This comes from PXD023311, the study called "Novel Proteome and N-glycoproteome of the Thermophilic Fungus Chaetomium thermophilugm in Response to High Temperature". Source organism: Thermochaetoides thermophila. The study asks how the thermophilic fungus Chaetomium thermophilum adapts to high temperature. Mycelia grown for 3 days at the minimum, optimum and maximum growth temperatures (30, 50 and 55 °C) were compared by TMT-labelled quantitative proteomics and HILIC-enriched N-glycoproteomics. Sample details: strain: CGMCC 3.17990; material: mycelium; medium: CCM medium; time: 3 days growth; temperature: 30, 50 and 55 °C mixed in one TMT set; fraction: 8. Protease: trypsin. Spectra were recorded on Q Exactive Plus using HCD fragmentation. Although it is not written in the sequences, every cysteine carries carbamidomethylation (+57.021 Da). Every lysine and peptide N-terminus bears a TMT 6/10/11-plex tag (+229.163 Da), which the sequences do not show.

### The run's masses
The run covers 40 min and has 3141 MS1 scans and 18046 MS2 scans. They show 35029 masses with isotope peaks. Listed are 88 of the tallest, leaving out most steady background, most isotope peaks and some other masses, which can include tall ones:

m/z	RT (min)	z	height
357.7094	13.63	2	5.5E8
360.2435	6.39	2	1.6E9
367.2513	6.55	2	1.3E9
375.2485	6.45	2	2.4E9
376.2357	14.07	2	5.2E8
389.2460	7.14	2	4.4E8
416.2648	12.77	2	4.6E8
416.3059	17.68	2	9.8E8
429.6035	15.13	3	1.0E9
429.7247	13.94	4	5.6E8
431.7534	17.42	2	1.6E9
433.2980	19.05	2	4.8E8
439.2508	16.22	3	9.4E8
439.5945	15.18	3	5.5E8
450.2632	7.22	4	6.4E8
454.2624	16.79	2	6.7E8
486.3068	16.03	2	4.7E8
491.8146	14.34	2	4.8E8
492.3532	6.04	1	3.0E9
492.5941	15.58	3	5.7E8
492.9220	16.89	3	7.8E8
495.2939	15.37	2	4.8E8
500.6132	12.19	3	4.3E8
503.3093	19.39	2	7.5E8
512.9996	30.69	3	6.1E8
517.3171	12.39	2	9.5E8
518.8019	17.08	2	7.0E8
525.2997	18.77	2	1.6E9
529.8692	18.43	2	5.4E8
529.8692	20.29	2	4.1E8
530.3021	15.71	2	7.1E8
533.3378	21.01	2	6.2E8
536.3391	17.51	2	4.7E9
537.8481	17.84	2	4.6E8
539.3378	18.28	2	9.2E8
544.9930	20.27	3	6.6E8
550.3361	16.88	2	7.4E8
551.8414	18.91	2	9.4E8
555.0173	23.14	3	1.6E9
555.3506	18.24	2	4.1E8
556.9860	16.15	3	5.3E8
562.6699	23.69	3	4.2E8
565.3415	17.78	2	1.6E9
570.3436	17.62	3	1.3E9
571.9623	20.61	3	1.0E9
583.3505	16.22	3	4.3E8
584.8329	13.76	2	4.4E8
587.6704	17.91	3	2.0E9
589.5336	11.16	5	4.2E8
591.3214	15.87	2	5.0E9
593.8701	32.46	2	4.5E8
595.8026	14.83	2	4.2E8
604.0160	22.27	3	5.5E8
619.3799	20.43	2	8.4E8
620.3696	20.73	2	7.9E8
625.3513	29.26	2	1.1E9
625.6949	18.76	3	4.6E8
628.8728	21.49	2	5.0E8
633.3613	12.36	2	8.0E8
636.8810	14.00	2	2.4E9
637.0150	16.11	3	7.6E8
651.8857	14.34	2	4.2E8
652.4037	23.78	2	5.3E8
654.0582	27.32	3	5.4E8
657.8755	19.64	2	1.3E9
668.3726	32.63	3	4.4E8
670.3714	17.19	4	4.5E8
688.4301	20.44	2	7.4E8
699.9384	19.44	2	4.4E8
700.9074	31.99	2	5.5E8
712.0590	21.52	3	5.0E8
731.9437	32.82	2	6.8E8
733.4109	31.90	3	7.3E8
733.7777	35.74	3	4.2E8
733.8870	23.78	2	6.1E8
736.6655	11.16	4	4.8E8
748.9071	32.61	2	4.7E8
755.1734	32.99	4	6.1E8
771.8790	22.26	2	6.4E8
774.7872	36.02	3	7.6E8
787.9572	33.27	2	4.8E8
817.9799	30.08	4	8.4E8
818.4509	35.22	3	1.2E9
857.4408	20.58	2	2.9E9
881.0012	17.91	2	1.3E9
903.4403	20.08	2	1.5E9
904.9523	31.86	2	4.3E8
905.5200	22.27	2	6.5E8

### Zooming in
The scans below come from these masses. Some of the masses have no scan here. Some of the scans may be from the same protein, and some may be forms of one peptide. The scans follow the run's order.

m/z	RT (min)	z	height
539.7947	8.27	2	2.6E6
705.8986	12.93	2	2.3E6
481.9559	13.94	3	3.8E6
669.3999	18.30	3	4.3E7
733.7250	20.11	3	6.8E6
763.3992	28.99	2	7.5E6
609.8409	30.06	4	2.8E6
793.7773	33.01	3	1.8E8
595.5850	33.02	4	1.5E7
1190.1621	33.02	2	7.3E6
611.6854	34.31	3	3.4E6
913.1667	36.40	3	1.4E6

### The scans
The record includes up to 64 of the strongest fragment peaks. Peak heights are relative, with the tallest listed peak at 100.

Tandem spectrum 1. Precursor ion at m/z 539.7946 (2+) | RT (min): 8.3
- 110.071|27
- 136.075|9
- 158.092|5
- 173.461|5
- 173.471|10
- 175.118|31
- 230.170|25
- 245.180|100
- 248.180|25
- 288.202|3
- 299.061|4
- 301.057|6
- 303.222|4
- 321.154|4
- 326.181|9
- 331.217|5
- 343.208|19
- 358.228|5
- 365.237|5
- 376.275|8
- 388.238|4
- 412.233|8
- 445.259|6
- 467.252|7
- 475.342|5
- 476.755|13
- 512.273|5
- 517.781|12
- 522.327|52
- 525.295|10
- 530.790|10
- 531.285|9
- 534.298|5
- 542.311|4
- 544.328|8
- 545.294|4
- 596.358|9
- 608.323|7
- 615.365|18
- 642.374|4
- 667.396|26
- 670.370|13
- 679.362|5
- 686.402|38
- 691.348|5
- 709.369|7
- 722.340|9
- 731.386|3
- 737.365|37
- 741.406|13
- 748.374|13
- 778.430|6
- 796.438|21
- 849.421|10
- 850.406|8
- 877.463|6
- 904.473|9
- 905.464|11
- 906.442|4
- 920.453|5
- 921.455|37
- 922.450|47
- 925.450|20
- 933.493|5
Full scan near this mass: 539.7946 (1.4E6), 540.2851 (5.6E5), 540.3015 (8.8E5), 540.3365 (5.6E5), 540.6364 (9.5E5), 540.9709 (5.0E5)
Interpreted peaks: 175.12 y1 +R, 691.35 y6, 748.37 y7 +G, 331.22 b1 +T, 388.24 b2 +G, 542.31 b4 +PG, 670.37 b5 +Q, 741.41 b6 +A, 904.47 b7 +Y, 158.09 y1-NH3, 321.15 y2-NH3, 303.22 a1, 642.37 a5, 530.79 parent-H2O²⁺, 531.29 parent-NH3²⁺, 136.08 Y immonium, 230.17 intact tag
Leading candidate: TGPGQAYR
Certainty: highly likely
Alternatives: none found
Likely co-fragmented peptide: QSYEPAR (2+), giving 343.21 y3, 445.26 b2, 608.32 b3, 722.34 y6, 737.37 b4

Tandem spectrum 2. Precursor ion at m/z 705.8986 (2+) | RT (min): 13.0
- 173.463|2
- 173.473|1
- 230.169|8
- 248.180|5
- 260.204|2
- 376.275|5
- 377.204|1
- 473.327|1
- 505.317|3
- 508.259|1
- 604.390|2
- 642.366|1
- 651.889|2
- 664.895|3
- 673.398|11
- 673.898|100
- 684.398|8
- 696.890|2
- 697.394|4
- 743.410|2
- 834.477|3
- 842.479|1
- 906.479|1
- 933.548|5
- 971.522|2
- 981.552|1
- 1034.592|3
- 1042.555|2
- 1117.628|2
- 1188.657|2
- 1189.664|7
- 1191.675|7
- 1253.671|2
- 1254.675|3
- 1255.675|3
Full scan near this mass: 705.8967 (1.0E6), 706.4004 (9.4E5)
Interpreted peaks: 376.28 y1 +K, 505.32 y2 +E, 604.39 y3 +V, 834.48 y5 +ET, 933.55 y6 +V, 1034.59 y7 +T, 377.20 b1 +M[Oxidation], 906.48 b6, 642.37 b4-CH4SO, 743.41 b5-CH4SO, 842.48 b6-CH4SO, 971.52 b7-CH4SO, 673.90 parent-CH4SO²⁺, 696.89 parent-H2O²⁺, 230.17 intact tag
Leading candidate: M[Oxidation]TVETVEK
Certainty: highly likely
Alternatives: none found

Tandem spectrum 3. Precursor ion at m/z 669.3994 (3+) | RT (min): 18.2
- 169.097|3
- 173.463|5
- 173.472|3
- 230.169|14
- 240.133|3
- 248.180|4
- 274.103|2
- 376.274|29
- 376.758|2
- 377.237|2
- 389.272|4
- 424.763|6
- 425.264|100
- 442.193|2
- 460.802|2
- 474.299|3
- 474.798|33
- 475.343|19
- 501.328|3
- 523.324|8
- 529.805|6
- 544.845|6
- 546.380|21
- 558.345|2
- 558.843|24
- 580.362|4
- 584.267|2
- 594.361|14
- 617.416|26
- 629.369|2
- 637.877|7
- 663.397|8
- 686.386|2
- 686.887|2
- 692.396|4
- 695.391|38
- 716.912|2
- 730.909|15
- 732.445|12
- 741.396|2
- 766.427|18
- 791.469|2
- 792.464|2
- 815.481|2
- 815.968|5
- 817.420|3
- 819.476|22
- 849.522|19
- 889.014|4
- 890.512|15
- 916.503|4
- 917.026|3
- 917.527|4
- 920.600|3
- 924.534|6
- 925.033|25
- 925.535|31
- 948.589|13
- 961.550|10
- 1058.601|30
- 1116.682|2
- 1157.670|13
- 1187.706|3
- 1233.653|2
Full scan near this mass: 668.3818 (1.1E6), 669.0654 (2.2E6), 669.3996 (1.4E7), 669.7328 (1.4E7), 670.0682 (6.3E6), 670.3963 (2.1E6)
Interpreted peaks: 376.27 y1 +K, 475.34 y2 +V, 546.38 y3 +A, 617.42 y4 +A, 732.45 y5 +D, 819.48 y6 +S, 890.51 y7 +A, 961.55 y8 +A, 1058.60 y9 +P, 529.81 y9²⁺, 1157.67 y10 +V, 815.48 y12²⁺ +KD, 377.24 b1 +F, 849.52 b3 +KD, 425.26 b3²⁺, 948.59 b4 +V, 474.80 b4²⁺, 523.32 b5²⁺ +P, 1116.68 b6 +A, 558.84 b6²⁺, 1187.71 b7 +A, 594.36 b7²⁺, 637.88 b8²⁺ +S, 695.39 b9²⁺ +D, 730.91 b10²⁺ +A, 766.43 b11²⁺ +A, 815.97 b12²⁺ +V, 629.37 b8-NH3²⁺, 686.39 b9-H2O²⁺, 920.60 a4, 663.40 parent-H2O³⁺, 169.10 internal-PA, 240.13 internal-PAA, 274.10 internal-ASD, 442.19 internal-PAASD, 230.17 intact tag, 686.89 b9-H2O²⁺+i
Leading candidate: FKDVPAASDAAVK
Certainty: almost certain
Alternatives: none found

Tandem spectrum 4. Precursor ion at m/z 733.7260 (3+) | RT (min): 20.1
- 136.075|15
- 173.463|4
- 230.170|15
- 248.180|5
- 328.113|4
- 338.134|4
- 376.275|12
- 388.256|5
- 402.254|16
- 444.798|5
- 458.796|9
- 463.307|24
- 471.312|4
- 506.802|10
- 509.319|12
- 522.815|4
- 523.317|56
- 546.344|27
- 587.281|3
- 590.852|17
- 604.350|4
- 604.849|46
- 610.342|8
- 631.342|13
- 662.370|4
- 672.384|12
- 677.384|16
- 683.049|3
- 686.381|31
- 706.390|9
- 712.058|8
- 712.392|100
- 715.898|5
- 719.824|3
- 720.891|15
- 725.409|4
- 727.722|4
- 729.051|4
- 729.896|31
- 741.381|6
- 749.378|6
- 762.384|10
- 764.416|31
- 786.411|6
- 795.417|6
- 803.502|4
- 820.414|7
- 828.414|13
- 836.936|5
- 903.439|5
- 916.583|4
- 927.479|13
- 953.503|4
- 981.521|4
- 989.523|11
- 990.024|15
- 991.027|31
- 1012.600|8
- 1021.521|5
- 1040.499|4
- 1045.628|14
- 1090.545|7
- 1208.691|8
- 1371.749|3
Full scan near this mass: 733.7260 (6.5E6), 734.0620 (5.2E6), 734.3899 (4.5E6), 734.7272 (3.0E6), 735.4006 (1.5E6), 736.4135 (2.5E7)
Interpreted peaks: 376.28 y1 +K, 463.31 y2 +S, 610.34 y3 +M[Oxidation], 741.38 y4 +M, 828.41 y5 +S, 803.50 b3 +KSE, 402.25 b3²⁺, 916.58 b4 +L, 458.80 b4²⁺, 1045.63 b5 +E, 523.32 b5²⁺, 1208.69 b6 +Y, 604.85 b6²⁺, 1371.75 b7 +Y, 686.38 b7²⁺, 729.90 b8²⁺ +S, 795.42 b9²⁺ +M, 546.34 y3-CH4SO, 677.38 y4-CH4SO, 764.42 y5-CH4SO, 927.48 y6-CH4SO, 1090.55 y7-CH4SO, 720.89 b8-H2O²⁺, 786.41 b9-H2O²⁺, 903.44 b11-H2O²⁺, 712.39 parent-CH4SO³⁺, 727.72 parent-H2O³⁺, 136.08 Y immonium, 230.17 intact tag
Leading candidate: KSELEYYSMM[Oxidation]SK
Certainty: almost certain
Alternatives: none found

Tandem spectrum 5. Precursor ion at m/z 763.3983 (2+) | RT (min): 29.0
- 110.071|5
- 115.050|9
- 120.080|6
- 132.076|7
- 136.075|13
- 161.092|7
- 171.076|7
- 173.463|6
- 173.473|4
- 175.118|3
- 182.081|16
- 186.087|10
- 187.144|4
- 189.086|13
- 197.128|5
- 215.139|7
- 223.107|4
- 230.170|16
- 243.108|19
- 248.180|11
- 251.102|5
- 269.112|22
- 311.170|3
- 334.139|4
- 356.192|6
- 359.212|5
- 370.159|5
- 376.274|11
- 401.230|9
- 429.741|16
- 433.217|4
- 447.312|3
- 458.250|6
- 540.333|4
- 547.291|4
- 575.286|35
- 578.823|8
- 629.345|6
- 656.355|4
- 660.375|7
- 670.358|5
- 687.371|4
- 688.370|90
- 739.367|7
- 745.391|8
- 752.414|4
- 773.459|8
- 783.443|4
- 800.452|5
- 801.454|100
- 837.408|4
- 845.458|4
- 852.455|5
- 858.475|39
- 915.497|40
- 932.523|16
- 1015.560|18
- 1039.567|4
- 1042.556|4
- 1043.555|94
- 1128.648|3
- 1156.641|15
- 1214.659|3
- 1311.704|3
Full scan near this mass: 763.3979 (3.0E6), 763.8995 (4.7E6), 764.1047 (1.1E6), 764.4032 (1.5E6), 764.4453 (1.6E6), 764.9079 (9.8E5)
Interpreted peaks: 182.08 y1 +Y, 269.11 y2 +S, 370.16 y3 +T, 359.21 b1 +E, 575.29 b3 +SE, 688.37 b4 +L, 801.45 b5 +L, 858.48 b6 +G, 915.50 b7 +G, 1043.56 b8 +Q, 1156.64 b9 +L, 251.10 y2-H2O, 670.36 b4-H2O, 783.44 b5-H2O, 547.29 a3, 660.38 a4, 773.46 a5, 1015.56 a8, 1128.65 a9, 115.05 internal-GG, 161.09 internal-TS-CO, 171.08 internal-TS-H2O, 186.09 internal-GQ, 187.14 internal-LT-CO, 189.09 internal-TS, 197.13 internal-LT-H2O, 215.14 internal-LT, 243.11 internal-GGQ, 356.19 internal-LGGQ, 136.08 Y immonium, 230.17 intact tag
Leading candidate: ESELLGGQLTSY
Certainty: almost certain
Alternatives: none found

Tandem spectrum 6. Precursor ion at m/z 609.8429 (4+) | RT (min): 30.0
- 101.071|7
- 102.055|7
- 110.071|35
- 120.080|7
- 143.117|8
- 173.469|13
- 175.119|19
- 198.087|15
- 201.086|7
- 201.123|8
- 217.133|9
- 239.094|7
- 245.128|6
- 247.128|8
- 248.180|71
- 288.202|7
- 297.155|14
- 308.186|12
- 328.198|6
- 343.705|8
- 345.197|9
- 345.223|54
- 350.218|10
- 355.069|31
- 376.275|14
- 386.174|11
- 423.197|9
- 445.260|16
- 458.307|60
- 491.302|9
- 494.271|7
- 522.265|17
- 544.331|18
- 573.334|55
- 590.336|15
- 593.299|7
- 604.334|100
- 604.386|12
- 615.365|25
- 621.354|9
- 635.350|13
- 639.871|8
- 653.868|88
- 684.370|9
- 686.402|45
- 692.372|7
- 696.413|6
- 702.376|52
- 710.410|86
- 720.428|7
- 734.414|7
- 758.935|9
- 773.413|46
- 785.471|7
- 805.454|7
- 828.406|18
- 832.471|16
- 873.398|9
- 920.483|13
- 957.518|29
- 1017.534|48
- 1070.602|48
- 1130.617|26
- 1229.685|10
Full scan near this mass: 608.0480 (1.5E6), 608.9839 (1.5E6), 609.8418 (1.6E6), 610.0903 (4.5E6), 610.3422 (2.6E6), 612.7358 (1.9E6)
Interpreted peaks: no assignments
Leading candidate: unknown

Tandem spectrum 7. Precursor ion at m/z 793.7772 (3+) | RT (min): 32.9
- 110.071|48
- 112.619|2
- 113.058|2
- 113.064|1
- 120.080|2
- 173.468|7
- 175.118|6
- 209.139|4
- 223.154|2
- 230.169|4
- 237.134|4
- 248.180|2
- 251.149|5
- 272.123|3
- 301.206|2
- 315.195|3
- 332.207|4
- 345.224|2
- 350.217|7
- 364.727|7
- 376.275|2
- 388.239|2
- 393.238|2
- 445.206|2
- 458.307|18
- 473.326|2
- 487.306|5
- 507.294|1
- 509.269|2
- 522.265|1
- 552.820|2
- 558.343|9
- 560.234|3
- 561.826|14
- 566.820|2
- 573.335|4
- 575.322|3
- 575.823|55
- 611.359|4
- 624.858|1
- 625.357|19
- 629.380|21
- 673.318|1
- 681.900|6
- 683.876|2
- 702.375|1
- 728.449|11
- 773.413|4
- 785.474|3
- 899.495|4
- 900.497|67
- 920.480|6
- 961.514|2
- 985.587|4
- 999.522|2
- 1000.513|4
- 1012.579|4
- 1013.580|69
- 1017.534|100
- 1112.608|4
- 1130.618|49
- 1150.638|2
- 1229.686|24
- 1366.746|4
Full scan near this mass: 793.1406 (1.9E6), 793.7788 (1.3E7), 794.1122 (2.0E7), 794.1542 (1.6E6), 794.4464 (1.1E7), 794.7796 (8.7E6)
Interpreted peaks: 175.12 y1 +R, 345.22 y3 +GL, 458.31 y4 +L, 573.34 y5 +D, 702.38 y6 +E, 773.41 y7 +A, 920.48 y8 +F, 1017.53 y9 +P, 509.27 y9²⁺, 1130.62 y10 +L, 1229.69 y11 +V, 1366.75 y12 +H, 683.88 y12²⁺, 301.21 b1 +A, 388.24 b2 +S, 487.31 b3 +V, 558.34 b4 +A, 629.38 b5 +A, 728.45 b6 +V, 785.47 b7 +G, 900.50 b8 +D, 1013.58 b9 +L, 1150.64 b10 +H, 575.82 b10²⁺, 625.36 b11²⁺ +V, 681.90 b12²⁺ +L, 961.51 b17²⁺, 999.52 y9-H2O, 1000.51 y9-NH3, 1112.61 y10-H2O, 566.82 b10-H2O²⁺, 985.59 a9, 209.14 internal-HV-CO, 223.15 internal-LH-CO, 237.13 internal-HV, 251.15 internal-LH, 272.12 internal-VGD, 350.22 internal-LHV, 445.21 internal-PFAE, 560.23 internal-PFAED, 673.32 internal-PFAEDL, 110.07 H immonium, 120.08 F immonium, 230.17 intact tag
Leading candidate: ASVAAVGDLHVLPFAEDLGLR
Certainty: almost certain
Alternatives: none found

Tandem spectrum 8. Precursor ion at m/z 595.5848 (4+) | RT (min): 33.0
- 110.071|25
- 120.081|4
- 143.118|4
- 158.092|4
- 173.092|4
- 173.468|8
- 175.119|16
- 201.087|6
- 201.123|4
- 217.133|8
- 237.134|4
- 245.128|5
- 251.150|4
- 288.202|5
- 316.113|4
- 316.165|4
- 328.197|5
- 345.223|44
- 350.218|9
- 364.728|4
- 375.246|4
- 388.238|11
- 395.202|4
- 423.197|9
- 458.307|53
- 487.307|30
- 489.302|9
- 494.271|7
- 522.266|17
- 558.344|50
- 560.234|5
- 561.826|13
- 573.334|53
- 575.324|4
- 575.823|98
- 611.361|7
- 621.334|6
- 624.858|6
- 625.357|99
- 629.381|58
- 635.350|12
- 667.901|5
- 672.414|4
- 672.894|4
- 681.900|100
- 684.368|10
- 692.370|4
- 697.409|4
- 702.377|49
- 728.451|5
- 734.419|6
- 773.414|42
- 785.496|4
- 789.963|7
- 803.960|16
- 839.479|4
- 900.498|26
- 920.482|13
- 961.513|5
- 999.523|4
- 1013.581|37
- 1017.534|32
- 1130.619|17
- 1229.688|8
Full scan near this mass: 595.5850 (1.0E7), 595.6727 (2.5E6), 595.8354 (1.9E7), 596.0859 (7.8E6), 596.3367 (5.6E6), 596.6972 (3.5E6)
Same neutral mass as scan 7, at another charge and at about the same time. Recurring here: scan 7's y4, y5, y6, y7, y8, y9, y10 and y11.
Interpreted peaks: 175.12 y1 +R, 288.20 y2 +L, 345.22 y3 +G, 458.31 y4 +L, 573.33 y5 +D, 702.38 y6 +E, 773.41 y7 +A, 920.48 y8 +F, 1017.53 y9 +P, 1130.62 y10 +L, 1229.69 y11 +V, 388.24 b2 +AS, 487.31 b3 +V, 558.34 b4 +A, 629.38 b5 +A, 728.45 b6 +V, 900.50 b8 +GD, 1013.58 b9 +L, 575.82 b10²⁺ +H, 625.36 b11²⁺ +V, 681.90 b12²⁺ +L, 803.96 b14²⁺ +PF, 839.48 b15²⁺ +A, 961.51 b17²⁺ +ED, 158.09 y1-NH3, 328.20 y3-NH3, 684.37 y6-H2O, 999.52 y9-H2O, 672.89 b12-H2O²⁺, 173.09 internal-AE-CO, 201.09 internal-AE, 217.13 internal-PF-CO, 237.13 internal-HV, 245.13 internal-PF, 251.15 internal-LH, 316.11 internal-AED, 316.17 internal-PFA, 350.22 internal-LHV, 423.20 internal-GDLH, 560.23 internal-PFAED, 110.07 H immonium, 120.08 F immonium
Leading candidate: ASVAAVGDLHVLPFAEDLGLR
Certainty: almost certain
Alternatives: none found

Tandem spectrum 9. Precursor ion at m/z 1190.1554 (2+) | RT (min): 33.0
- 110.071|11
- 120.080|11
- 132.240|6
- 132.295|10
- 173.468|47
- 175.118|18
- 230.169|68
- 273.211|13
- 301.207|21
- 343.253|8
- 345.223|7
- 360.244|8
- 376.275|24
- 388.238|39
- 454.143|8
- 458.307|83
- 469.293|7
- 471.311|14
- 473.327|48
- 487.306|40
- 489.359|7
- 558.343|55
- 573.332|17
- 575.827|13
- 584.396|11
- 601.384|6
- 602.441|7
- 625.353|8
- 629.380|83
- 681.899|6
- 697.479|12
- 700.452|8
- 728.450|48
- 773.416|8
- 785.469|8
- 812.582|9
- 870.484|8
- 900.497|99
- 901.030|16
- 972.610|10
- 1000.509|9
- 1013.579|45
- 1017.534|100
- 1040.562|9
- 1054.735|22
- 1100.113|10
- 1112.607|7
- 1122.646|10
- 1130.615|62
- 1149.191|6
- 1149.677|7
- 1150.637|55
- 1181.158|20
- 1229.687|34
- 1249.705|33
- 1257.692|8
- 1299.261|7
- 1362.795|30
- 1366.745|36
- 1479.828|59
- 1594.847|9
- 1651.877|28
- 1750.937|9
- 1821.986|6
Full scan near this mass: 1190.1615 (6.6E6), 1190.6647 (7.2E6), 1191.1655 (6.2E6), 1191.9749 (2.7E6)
Same neutral mass as scan 7, at another charge and at about the same time. Shared peaks include scan 7's y3, y4, y5, y7, y9, y10, y11 and y12.
Interpreted peaks: 175.12 y1 +R, 345.22 y3 +GL, 458.31 y4 +L, 573.33 y5 +D, 773.42 y7 +AE, 1017.53 y9 +PF, 1130.62 y10 +L, 1229.69 y11 +V, 1366.75 y12 +H, 1479.83 y13 +L, 1594.85 y14 +D, 1651.88 y15 +G, 1750.94 y16 +V, 1821.99 y17 +A, 301.21 b1 +A, 388.24 b2 +S, 487.31 b3 +V, 558.34 b4 +A, 629.38 b5 +A, 728.45 b6 +V, 785.47 b7 +G, 900.50 b8 +D, 1013.58 b9 +L, 1150.64 b10 +H, 575.83 b10²⁺, 1249.71 b11 +V, 625.35 b11²⁺, 1362.80 b12 +L, 681.90 b12²⁺, 1000.51 y9-NH3, 1112.61 y10-H2O, 469.29 b3-H2O, 273.21 a1, 360.24 a2, 601.38 a5, 700.45 a6, 1122.65 a10, 1181.16 parent-H2O²⁺, 110.07 H immonium, 120.08 F immonium, 230.17 intact tag
Leading candidate: ASVAAVGDLHVLPFAEDLGLR
Certainty: highly likely
Alternatives: none found

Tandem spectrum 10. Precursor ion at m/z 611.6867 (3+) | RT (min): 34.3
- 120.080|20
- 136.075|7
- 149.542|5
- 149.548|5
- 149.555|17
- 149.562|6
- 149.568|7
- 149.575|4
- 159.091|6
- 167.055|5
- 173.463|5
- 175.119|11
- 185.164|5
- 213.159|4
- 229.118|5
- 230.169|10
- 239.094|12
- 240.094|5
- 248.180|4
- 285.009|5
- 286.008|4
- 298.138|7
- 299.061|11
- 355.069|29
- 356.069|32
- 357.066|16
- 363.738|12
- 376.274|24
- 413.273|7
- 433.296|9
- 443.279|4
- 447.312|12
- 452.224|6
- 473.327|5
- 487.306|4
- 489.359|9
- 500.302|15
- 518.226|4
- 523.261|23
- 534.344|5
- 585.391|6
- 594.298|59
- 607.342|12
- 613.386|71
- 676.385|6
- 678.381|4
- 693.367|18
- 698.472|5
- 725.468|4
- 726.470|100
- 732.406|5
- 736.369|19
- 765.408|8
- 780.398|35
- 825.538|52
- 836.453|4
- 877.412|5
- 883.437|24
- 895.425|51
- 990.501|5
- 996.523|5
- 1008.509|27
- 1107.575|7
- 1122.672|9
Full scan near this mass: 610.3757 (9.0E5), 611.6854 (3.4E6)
Interpreted peaks: 175.12 y1 +R, 452.22 y3 +NY, 523.26 y4 +A, 594.30 y5 +A, 693.37 y6 +V, 780.40 y7 +S, 895.43 y8 +D, 1008.51 y9 +L, 1107.58 y10 +V, 443.28 b2 +NV, 500.30 b3 +G, 613.39 b4 +L, 726.47 b5 +L, 825.54 b6 +V, 877.41 y8-H2O, 990.50 y9-H2O, 1122.67 b9-H2O, 585.39 a4, 698.47 a5, 185.16 internal-LV-CO, 213.16 internal-LV, 229.12 internal-LD, 136.08 Y immonium, 230.17 intact tag
Leading candidate: NVGLLVLDSVAANYR
Certainty: almost certain
Alternatives: none found

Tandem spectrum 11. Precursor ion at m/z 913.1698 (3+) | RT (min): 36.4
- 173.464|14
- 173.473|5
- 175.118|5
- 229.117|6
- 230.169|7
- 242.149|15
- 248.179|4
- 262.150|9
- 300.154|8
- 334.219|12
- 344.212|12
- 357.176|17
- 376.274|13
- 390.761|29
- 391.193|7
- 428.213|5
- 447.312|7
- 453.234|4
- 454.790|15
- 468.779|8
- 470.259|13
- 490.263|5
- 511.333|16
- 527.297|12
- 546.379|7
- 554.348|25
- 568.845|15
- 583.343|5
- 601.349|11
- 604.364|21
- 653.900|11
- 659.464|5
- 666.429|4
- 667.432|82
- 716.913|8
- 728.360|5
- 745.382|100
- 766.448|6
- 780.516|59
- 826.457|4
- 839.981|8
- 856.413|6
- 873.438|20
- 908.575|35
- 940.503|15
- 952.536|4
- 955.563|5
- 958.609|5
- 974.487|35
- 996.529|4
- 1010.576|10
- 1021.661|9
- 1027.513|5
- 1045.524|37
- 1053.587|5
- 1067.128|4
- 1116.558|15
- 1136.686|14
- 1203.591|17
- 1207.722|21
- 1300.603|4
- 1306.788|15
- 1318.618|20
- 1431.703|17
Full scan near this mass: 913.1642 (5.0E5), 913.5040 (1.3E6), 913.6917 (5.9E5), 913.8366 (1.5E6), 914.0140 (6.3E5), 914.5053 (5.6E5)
Interpreted peaks: 175.12 y1 +R, 262.15 y2 +S, 391.19 y3 +E, 490.26 y4 +V, 745.38 y7 +PGT, 873.44 y8 +Q, 974.49 y9 +T, 1045.52 y10 +A, 1116.56 y11 +A, 1203.59 y12 +S, 1318.62 y13 +D, 1431.70 y14 +L, 344.21 b1 +N, 554.35 b3 +PL, 667.43 b4 +L, 780.52 b5 +L, 908.58 b6 +Q, 1021.66 b7 +L, 1136.69 b8 +D, 1207.72 b9 +A, 1306.79 b10 +V, 728.36 y7-NH3, 856.41 y8-NH3, 1027.51 y10-H2O, 1300.60 y13-H2O, 229.12 internal-LD, 242.15 internal-LQ, 300.15 internal-LDA, 357.18 internal-QLD, 428.21 internal-QLDA, 470.26 internal-LQLD, 230.17 intact tag
Leading candidate: NPLLLQLDAVLDSAATQPGTVESR
Certainty: almost certain
Alternatives: none found

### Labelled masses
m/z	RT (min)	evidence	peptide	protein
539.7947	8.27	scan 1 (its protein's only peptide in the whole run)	TGPGQAYR	Pre-mRNA-splicing factor ATP-dependent RNA helicase PRP16 (G0S0F9) (rests on one peptide)
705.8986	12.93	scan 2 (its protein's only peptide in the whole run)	M[Oxidation]TVETVEK	TOG domain-containing protein (G0RZM7) (rests on one peptide)
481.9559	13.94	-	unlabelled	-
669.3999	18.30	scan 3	FKDVPAASDAAVK	Cytochrome b-c1 complex subunit 2, mitochondrial (G0RYM7)
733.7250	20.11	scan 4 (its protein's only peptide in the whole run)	KSELEYYSMM[Oxidation]SK	60S ribosomal protein l30-like protein (G0SEI0) (rests on one peptide)
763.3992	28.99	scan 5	ESELLGGQLTSY	Cytochrome b-c1 complex subunit 2, mitochondrial (G0RYM7)
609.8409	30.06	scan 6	unlabelled	-
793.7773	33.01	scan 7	ASVAAVGDLHVLPFAEDLGLR	Cytochrome b-c1 complex subunit 2, mitochondrial (G0RYM7)
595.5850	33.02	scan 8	ASVAAVGDLHVLPFAEDLGLR	Cytochrome b-c1 complex subunit 2, mitochondrial (G0RYM7)
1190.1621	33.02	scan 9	ASVAAVGDLHVLPFAEDLGLR	Cytochrome b-c1 complex subunit 2, mitochondrial (G0RYM7)
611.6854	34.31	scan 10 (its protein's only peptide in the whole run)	NVGLLVLDSVAANYR	DNA repair protein (Rad57)-like protein (G0RY57) (rests on one peptide)
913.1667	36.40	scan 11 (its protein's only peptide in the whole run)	NPLLLQLDAVLDSAATQPGTVESR	Tgf beta receptor associated protein 1-like protein (G0SGX6) (rests on one peptide)

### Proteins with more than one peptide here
- Scans 3, 5, 7, 8 and 9: 3 peptides of Cytochrome b-c1 complex subunit 2, mitochondrial (CTHT_0007240, G0RYM7, Chaetomium thermophilum). These scans cover residues 101-112, 238-250 and 434-454 of its 553 residues.